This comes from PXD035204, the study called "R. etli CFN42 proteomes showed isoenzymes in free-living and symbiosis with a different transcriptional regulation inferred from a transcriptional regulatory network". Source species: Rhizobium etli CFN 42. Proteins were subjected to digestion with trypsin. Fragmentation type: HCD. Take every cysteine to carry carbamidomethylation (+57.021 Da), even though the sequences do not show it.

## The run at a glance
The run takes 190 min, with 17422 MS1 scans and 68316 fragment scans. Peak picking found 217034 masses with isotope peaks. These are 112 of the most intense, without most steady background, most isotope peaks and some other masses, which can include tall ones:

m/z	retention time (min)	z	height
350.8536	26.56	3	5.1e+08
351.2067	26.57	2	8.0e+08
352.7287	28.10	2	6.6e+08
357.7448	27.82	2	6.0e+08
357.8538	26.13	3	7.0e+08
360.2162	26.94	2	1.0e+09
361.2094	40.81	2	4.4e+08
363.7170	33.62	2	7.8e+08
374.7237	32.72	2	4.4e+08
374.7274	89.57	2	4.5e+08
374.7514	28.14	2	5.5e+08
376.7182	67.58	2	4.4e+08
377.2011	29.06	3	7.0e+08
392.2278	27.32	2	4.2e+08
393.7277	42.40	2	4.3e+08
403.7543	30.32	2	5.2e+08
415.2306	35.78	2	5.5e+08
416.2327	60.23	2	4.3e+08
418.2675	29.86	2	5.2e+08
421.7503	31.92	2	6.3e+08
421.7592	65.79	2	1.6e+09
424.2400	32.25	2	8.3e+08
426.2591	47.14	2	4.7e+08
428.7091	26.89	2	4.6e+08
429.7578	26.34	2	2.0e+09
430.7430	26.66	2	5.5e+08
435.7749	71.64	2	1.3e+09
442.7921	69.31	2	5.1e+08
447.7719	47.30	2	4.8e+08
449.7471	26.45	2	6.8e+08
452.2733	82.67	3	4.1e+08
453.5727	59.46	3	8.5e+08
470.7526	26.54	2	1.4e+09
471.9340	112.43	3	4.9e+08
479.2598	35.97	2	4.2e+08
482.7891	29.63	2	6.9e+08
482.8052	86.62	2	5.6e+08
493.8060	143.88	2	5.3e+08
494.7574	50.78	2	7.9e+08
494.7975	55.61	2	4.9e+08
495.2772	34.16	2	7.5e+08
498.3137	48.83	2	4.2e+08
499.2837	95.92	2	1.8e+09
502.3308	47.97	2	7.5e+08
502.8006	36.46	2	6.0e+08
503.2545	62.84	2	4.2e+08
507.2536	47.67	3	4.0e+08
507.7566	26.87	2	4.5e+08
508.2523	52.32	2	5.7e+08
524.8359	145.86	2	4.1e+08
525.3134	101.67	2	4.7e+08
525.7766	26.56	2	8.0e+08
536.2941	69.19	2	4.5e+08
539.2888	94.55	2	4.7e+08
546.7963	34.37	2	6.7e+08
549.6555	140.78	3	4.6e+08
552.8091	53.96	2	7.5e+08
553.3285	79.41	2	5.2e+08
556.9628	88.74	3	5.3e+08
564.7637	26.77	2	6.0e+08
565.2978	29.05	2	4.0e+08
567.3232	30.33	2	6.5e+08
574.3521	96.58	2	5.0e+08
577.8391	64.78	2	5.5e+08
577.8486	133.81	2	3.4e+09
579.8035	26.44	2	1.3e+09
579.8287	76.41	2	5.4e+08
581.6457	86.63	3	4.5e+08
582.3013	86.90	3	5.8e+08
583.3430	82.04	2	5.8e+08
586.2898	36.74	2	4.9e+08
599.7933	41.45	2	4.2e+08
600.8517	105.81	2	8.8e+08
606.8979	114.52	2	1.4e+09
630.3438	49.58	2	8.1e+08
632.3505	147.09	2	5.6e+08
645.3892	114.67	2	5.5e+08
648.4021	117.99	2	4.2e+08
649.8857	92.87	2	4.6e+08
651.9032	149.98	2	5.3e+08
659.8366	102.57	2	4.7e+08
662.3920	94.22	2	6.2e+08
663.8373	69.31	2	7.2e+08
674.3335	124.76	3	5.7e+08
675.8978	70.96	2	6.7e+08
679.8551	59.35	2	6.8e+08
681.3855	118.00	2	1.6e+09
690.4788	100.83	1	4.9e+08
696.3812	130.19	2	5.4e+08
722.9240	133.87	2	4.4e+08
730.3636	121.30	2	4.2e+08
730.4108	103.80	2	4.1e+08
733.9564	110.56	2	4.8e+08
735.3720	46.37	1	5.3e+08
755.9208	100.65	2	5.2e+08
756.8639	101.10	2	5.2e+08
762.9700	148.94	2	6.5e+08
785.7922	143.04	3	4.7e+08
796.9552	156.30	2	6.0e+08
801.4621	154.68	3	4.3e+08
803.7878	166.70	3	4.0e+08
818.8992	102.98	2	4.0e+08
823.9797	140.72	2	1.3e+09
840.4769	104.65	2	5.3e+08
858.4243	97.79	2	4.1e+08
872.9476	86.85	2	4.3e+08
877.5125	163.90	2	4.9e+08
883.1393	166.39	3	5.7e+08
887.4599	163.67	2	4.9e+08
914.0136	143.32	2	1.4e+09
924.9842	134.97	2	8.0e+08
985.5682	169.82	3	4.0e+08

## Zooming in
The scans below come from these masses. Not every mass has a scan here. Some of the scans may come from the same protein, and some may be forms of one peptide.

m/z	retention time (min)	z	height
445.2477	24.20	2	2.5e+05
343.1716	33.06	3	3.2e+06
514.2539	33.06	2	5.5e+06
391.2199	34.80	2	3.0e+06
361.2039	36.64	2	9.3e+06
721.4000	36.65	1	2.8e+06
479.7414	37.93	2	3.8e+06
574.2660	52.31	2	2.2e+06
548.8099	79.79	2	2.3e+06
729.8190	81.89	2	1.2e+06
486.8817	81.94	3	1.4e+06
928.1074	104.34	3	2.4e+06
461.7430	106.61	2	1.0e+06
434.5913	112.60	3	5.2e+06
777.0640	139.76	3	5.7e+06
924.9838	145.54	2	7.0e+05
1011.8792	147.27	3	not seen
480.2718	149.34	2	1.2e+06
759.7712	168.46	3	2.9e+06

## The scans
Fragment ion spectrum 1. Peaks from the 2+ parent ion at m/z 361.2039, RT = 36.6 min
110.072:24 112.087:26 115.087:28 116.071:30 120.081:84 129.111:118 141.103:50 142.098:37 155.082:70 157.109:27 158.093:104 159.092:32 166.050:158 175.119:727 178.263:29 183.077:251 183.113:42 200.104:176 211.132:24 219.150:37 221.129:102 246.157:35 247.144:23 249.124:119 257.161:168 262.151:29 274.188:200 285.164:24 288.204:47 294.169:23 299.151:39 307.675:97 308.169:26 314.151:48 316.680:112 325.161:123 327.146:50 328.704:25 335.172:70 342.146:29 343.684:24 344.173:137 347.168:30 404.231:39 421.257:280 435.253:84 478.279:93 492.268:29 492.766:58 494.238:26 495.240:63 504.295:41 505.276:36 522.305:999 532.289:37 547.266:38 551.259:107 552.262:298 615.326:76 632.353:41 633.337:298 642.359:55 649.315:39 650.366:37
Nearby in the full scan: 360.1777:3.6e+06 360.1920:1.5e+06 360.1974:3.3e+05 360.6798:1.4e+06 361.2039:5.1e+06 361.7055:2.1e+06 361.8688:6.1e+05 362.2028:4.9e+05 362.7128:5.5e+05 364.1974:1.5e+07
What each peak is: imm(R-NH3) = 112.09, a_2 = 115.09, imm(F) = 120.08, y_1-H2O = 157.11, y_1-NH3 = 158.09, y_1 = 175.12, b_3 = 200.10, internal FT-CO = 221.13, internal FT = 249.12, y_2-NH3 = 257.16, y_2 = 274.19, y_6-H2O++ = 316.68, b_4 = 347.17, y_4-H2O = 504.30, y_4-NH3 = 505.28, y_4 = 522.31, y_6-H2O = 632.35, y_6-NH3 = 633.34, y_6 = 650.37
Plausible peptides: {"AAGFTVR": 0.90}

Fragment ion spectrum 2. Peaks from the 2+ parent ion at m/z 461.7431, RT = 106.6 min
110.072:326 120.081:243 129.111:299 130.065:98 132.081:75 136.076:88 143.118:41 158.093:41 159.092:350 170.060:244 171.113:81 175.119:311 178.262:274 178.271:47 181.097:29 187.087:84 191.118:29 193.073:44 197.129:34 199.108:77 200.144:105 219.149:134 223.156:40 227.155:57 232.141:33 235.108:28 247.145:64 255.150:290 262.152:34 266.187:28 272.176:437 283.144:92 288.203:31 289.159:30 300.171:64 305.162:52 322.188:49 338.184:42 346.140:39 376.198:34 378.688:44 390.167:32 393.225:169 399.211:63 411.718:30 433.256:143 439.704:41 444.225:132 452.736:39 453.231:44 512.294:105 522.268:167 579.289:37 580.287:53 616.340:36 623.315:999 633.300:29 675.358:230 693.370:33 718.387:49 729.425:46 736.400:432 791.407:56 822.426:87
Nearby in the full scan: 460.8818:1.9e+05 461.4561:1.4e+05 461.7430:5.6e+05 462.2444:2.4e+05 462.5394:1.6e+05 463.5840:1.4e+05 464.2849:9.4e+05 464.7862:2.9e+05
What each peak is: imm(F) = 120.08, y_1-NH3 = 158.09, imm(W) = 159.09, y_1 = 175.12, a_2 = 272.18, b_2 = 300.17, y_2-NH3 = 305.16, y_2 = 322.19, y_3-NH3 = 376.20, y_3 = 393.23, prec-H2O++ = 452.74, prec-NH3++ = 453.23, y_4 = 522.27, y_5 = 623.32, y_6-H2O = 718.39, y_6 = 736.40
Plausible peptides: {"WLTEAFR": 0.99}

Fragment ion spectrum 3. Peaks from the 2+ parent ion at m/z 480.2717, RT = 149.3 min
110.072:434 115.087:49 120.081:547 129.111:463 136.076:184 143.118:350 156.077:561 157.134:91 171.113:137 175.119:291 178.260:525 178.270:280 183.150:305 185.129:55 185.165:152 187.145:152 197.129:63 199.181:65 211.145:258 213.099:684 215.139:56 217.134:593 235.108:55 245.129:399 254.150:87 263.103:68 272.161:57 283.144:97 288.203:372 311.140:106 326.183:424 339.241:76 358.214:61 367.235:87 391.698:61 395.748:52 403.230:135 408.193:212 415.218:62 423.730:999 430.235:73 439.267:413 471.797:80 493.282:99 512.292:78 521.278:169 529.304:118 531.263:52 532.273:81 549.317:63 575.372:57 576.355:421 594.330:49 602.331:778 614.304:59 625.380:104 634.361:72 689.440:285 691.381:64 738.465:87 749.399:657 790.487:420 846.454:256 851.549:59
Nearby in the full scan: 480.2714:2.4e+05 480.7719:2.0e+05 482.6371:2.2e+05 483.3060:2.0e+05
What each peak is: imm(H) = 110.07, imm(F) = 120.08, imm(Y) = 136.08, internal LG-CO = 143.12, y_1 = 156.08, internal LG = 171.11, a_2 = 183.15, b_2 = 211.15, y_2 = 213.10, internal PF-CO = 217.13, internal PF = 245.13, internal FY-CO = 283.14, internal FY = 311.14, y_3 = 326.18, b_3 = 358.21, internal PFY = 408.19, y_7++ = 423.73, y_4 = 439.27, a_4 = 493.28, b_4 = 521.28, y_5 = 602.33, b_5 = 634.36, internal PFYLLG = 691.38, y_6 = 749.40, y_7 = 846.45
Plausible peptides: {"LPFYLLGH": 0.99}

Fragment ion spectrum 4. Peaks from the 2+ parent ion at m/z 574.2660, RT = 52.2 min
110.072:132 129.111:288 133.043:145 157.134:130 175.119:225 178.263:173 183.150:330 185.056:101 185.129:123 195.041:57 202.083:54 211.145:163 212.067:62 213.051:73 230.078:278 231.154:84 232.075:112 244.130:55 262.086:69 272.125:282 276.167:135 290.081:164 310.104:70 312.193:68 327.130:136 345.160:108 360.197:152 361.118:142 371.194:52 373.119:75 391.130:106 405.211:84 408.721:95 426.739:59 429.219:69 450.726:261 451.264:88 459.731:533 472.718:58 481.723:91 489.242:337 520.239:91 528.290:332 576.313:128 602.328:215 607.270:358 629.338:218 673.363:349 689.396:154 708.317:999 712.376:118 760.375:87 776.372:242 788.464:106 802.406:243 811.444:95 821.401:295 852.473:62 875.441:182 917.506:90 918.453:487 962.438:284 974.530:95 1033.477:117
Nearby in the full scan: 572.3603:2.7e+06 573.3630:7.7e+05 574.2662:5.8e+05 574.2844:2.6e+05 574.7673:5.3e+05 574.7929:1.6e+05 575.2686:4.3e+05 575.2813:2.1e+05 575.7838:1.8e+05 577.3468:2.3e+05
What each peak is: y_1 = 175.12, a_2 = 202.08, b_2-H2O = 212.07, b_2-NH3 = 213.05, b_2 = 230.08, y_2 = 276.17, b_3-NH3 = 310.10, internal PLT = 312.19, b_3 = 327.13, y_3 = 405.21, y_8-H2O++ = 450.73, y_8++ = 459.73, y_4 = 520.24, y_5 = 607.27, y_6 = 708.32, y_7 = 821.40, y_8 = 918.45
Plausible peptides: {"DNPLTSDETR": 0.99}
Likely also present: LACEALGQER/2 at m/z 573.78, with b_2 = 185.13, b_3 = 345.16, y_4 = 489.24, y_5 = 602.33, y_6 = 673.36, y_7 = 802.41, y_8 = 962.44, y_9 = 1033.48

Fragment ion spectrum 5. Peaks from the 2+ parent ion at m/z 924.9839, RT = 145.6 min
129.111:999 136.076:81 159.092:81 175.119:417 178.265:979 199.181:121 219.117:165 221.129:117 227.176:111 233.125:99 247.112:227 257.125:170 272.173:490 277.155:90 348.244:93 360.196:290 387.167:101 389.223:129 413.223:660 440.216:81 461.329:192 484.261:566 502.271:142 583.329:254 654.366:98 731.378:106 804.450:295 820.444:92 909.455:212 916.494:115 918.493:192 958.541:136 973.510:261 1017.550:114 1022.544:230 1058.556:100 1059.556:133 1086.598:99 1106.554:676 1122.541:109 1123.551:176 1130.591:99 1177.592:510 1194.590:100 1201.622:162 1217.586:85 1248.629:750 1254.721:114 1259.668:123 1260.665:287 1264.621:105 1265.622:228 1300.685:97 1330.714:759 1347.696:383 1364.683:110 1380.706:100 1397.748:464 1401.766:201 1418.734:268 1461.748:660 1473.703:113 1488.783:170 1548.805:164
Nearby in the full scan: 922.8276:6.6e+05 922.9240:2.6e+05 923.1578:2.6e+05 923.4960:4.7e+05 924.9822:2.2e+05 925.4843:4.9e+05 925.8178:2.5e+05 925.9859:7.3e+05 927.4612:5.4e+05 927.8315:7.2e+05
What each peak is: y_1 = 175.12, a_2 = 219.12, b_2 = 247.11, y_2 = 272.17, b_3 = 360.20, y_9 = 916.49, y_10 = 973.51, y_11 = 1086.60, y_13 = 1330.71, b_14 = 1418.73, y_15 = 1488.78
Plausible peptides: {"M[+15.9949]VLSAPFIGLTGQSASPR at M+1": 0.90}

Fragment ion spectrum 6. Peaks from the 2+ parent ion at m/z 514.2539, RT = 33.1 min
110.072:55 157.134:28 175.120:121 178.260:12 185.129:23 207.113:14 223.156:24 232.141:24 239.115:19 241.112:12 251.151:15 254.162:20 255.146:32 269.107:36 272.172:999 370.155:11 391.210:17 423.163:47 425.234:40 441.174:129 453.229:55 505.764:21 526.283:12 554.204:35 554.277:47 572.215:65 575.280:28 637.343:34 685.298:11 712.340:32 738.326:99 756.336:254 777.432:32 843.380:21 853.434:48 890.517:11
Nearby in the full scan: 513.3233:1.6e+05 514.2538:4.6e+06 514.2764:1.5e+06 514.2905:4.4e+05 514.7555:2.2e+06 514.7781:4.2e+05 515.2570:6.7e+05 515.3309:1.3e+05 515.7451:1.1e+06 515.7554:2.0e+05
What each peak is: imm(H) = 110.07, a_2 = 157.13, y_1 = 175.12, b_2 = 185.13, internal HT = 239.12, internal MH-CO = 241.11, y_2-H2O = 254.16, y_2-NH3 = 255.15, internal MH = 269.11, y_2 = 272.17, internal MHT = 370.16, a_4 = 425.23, internal HTSD = 441.17, b_4 = 453.23, a_5 = 526.28, b_5 = 554.28, y_5 = 575.28, y_6 = 712.34, b_7-H2O = 738.33, b_7 = 756.34, y_7 = 843.38
Plausible peptides: {"ALMHTSDPR": 0.99}

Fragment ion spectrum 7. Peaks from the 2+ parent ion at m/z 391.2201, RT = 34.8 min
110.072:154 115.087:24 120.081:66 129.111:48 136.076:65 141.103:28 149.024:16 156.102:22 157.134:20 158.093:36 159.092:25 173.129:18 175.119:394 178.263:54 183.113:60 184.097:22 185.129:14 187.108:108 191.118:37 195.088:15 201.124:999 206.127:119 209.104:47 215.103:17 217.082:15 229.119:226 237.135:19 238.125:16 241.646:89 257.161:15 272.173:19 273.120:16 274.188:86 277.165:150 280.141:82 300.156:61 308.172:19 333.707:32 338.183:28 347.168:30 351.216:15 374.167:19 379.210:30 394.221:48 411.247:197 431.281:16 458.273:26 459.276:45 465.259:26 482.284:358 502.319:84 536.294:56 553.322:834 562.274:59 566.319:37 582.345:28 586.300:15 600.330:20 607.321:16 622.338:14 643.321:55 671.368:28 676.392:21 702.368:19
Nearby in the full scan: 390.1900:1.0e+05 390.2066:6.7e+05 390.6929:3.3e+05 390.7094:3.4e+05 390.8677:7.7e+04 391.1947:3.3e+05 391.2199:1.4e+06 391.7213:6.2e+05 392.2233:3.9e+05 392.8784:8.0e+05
What each peak is: imm(H) = 110.07, internal LA-CO = 157.13, y_1-NH3 = 158.09, y_1 = 175.12, internal LA = 185.13, a_2 = 201.12, internal AH = 209.10, b_2 = 229.12, internal HV = 237.14, y_4++ = 241.65, y_2-NH3 = 257.16, y_2 = 274.19, y_5++ = 277.17, internal AAH = 280.14, b_3 = 300.16, internal AHV = 308.17, y_6++ = 333.71, internal AAHV = 379.21, y_3-NH3 = 394.22, y_3 = 411.25, y_4-NH3 = 465.26, y_4 = 482.28, y_5-NH3 = 536.29, y_5 = 553.32, b_6 = 607.32
Plausible peptides: {"DLAAHVR": 0.99}

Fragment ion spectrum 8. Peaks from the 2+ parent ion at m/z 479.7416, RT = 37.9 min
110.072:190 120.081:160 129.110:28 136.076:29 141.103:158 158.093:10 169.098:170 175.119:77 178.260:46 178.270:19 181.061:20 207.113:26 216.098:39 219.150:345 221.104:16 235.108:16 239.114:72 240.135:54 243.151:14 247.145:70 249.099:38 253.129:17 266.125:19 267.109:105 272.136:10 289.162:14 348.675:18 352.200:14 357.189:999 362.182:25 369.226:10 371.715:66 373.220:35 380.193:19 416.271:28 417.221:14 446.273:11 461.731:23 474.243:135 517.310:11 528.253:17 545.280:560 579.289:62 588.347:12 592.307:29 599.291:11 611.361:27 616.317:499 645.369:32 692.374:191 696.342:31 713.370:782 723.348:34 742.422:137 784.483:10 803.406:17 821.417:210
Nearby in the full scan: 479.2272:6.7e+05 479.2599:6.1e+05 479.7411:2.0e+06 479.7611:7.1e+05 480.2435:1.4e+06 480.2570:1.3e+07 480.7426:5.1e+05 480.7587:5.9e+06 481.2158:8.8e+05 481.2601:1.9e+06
What each peak is: imm(H) = 110.07, imm(F) = 120.08, y_1-NH3 = 158.09, y_1 = 175.12, a_2 = 239.11, b_2-H2O = 249.10, b_2 = 267.11, a_3 = 352.20, b_3-H2O = 362.18, b_3 = 380.19, y_4 = 579.29, y_5 = 692.37, y_6-H2O = 803.41, y_6 = 821.42
Plausible peptides: {"HEIFQER": 0.98}

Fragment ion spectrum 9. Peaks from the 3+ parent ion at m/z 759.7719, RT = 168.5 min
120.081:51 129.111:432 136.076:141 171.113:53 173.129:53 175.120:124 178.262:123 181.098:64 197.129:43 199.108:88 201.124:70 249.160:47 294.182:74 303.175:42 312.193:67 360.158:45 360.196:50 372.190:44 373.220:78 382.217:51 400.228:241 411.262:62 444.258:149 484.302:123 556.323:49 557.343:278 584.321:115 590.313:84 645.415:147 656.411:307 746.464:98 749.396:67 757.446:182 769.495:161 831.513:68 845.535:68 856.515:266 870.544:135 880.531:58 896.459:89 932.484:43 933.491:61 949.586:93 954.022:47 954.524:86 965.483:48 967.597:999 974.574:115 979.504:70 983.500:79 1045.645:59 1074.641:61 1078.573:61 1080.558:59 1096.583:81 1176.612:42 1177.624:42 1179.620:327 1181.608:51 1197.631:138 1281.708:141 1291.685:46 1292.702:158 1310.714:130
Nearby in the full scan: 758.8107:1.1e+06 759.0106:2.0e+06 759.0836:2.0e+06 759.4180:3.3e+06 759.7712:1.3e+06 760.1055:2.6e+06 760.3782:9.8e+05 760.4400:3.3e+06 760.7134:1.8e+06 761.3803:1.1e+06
What each peak is: imm(F) = 120.08, internal PT-CO = 171.11, a_2 = 173.13, y_1 = 175.12, internal PT-H2O = 181.10, internal PT = 199.11, b_2 = 201.12, internal TIP-H2O = 294.18, internal TIP = 312.19, y_3 = 373.22, internal PTIV = 411.26, y_4 = 444.26, y_9++ = 484.30, y_5 = 557.34, b_11-H2O++ = 590.31, y_6 = 656.41, b_7 = 749.40, y_7 = 769.50, y_8 = 870.54, b_8 = 896.46, y_9-H2O = 949.59, b_9-H2O = 965.48, y_9 = 967.60, b_9 = 983.50, b_10-H2O = 1078.57, b_10 = 1096.58, b_11-H2O = 1179.62, b_11 = 1197.63, b_12-H2O = 1292.70, b_12 = 1310.71
Plausible peptides: {"VTSPNHLFSITIPTIVIAPTR": 0.99}

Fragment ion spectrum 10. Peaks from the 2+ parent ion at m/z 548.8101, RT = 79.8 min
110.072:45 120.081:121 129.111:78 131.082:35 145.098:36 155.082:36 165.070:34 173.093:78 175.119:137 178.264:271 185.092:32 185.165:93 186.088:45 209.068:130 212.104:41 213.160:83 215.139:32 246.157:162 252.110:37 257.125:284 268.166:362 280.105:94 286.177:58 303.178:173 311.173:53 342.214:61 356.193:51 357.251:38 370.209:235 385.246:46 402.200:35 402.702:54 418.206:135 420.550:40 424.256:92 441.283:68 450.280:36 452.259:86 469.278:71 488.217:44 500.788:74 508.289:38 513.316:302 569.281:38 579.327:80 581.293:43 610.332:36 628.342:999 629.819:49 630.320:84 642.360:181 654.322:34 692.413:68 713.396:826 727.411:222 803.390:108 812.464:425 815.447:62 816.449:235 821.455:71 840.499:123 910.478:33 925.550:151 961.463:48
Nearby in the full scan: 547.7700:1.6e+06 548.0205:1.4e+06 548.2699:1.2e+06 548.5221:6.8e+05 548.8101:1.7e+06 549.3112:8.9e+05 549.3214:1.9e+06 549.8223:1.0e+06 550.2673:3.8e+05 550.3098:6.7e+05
What each peak is: y_1 = 175.12, y_2 = 246.16, b_3 = 257.13, y_3 = 303.18, a_4 = 342.21, b_4 = 370.21, y_4 = 418.21, a_5 = 441.28, b_5 = 469.28, y_6 = 628.34, y_7 = 727.41, y_8 = 840.50
Plausible peptides: {"AGQLVPIN[+0.9840]GAR": 0.99}

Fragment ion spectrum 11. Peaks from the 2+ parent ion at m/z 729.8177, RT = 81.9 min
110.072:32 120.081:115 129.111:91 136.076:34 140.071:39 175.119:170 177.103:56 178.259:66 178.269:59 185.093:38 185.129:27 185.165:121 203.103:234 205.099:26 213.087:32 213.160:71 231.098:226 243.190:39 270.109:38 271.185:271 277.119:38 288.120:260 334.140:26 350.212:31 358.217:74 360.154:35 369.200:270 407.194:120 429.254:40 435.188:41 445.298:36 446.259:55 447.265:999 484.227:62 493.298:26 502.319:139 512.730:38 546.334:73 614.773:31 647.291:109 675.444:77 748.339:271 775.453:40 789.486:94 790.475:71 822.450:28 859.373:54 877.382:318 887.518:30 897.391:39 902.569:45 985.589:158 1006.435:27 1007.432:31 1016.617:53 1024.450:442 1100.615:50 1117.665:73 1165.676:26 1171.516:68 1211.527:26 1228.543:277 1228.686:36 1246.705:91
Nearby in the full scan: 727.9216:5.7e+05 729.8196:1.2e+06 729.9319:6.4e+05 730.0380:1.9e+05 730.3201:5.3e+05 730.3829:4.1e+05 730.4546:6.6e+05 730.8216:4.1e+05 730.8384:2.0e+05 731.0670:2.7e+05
What each peak is: imm(H) = 110.07, imm(F) = 120.08, imm(Y) = 136.08, y_1 = 175.12, internal GF-CO = 177.10, a_2 = 203.10, internal GF = 205.10, b_2-H2O = 213.09, b_2 = 231.10, b_3-H2O = 270.11, internal FE = 277.12, b_3 = 288.12, internal EGF = 334.14, y_3 = 369.20, a_4 = 407.19, b_4 = 435.19, y_4 = 484.23, y_8++ = 512.73, y_10++ = 614.77, y_5 = 647.29, y_6 = 748.34, y_7-H2O = 859.37, y_7 = 877.38, y_8-H2O = 1006.44, y_8-NH3 = 1007.43, y_8 = 1024.45, y_9 = 1171.52, y_10 = 1228.54
Plausible peptides: {"TEGFFETYDGHR": 0.99}

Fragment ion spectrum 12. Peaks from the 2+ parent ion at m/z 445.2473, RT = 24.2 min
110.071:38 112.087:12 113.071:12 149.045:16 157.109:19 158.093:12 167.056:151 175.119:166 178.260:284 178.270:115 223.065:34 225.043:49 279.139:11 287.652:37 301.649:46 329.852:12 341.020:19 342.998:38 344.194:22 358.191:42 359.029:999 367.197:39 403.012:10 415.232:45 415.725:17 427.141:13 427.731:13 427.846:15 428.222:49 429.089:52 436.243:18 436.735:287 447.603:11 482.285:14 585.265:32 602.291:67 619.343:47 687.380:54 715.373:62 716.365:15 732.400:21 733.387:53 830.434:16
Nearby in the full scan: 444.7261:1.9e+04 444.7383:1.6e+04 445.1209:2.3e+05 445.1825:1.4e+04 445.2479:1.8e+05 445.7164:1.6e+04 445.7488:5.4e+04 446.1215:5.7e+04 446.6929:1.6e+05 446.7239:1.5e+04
What each peak is: imm(H) = 110.07, imm(R-NH3) = 112.09, y_1-H2O = 157.11, y_1-NH3 = 158.09, y_1 = 175.12, b_5++ = 301.65, b_6++ = 358.19, y_6++ = 367.20, prec-H2O++ = 436.24, prec-NH3++ = 436.74, y_4 = 482.29, b_5-NH3 = 585.27, b_5 = 602.29, y_5 = 619.34, a_6 = 687.38, b_6 = 715.37, y_6-NH3 = 716.37, y_6 = 733.39
Plausible peptides: {"RNHGHIR": 0.85}

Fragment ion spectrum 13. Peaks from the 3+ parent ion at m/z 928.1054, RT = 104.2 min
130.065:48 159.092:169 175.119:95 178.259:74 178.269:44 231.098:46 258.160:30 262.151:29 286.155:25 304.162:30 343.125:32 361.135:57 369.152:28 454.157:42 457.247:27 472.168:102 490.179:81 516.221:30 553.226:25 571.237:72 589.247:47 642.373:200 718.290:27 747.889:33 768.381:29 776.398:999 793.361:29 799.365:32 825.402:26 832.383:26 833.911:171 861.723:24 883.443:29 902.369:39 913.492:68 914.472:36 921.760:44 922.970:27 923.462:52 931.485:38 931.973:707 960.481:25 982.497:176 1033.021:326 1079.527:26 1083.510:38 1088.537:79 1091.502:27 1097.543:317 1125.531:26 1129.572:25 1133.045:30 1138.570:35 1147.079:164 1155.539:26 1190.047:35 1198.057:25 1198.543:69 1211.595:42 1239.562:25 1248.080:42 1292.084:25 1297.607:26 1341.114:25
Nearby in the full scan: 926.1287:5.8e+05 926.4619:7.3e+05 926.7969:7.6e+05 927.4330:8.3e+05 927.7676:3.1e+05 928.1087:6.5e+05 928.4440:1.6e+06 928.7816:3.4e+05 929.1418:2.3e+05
What each peak is: -
Plausible peptides: unidentified

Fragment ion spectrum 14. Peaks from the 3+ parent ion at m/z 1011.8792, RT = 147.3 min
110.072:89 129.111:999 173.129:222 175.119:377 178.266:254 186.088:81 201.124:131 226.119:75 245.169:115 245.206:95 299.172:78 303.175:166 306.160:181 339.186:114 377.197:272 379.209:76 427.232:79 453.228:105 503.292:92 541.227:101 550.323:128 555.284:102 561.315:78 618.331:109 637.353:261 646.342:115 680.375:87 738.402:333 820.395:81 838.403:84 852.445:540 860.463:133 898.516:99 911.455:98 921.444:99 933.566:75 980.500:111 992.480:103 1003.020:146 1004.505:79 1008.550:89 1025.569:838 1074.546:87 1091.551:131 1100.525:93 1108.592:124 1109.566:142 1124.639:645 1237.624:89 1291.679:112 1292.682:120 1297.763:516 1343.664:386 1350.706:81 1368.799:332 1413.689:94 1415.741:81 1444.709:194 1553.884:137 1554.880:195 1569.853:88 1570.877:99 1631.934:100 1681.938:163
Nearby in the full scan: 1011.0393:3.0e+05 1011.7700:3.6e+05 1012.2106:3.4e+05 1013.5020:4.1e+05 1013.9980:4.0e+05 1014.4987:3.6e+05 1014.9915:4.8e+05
What each peak is: -
Plausible peptides: no peptide assigned

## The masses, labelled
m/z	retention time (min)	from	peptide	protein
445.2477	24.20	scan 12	RNHGHIR	pldB
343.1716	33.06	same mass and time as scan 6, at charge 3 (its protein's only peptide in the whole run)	ALMHTSDPR	Hypothetical conserved protein (Q2K6W3) (rests on one peptide)
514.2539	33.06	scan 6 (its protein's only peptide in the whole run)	ALMHTSDPR	Hypothetical conserved protein (Q2K6W3) (rests on one peptide)
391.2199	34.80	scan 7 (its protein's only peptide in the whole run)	DLAAHVR	cobQ (rests on one peptide)
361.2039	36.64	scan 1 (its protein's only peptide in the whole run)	AAGFTVR	glcF (rests on one peptide)
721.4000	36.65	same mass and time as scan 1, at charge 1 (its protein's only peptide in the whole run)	AAGFTVR	glcF (rests on one peptide)
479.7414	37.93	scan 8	HEIFQER	pldB
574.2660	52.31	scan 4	DNPLTSDETR	pldB
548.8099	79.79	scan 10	AGQLVPIN[+0.9840]GAR	pldB
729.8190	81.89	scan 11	TEGFFETYDGHR	pldB
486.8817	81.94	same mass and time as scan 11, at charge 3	TEGFFETYDGHR	pldB
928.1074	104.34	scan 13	unknown	-
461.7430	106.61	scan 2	WLTEAFR	pldB
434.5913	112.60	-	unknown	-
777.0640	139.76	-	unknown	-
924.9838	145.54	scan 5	M[+15.9949]VLSAPFIGLTGQSASPR at M+1	pldB
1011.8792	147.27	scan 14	unknown	-
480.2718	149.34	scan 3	LPFYLLGH	pldB
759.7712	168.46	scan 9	VTSPNHLFSITIPTIVIAPTR	pldB

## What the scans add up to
- Scans 2, 3, 4, 5, 8, 9, 10, 11 and 12: 9 peptides of Lysophospholipase L2 protein (pldB, Q2K4A8). These scans cover residues 18-29, 91-97, 120-127, 148-165, 195-204, 227-233, 238-258 and 276-293 of its 324 residues.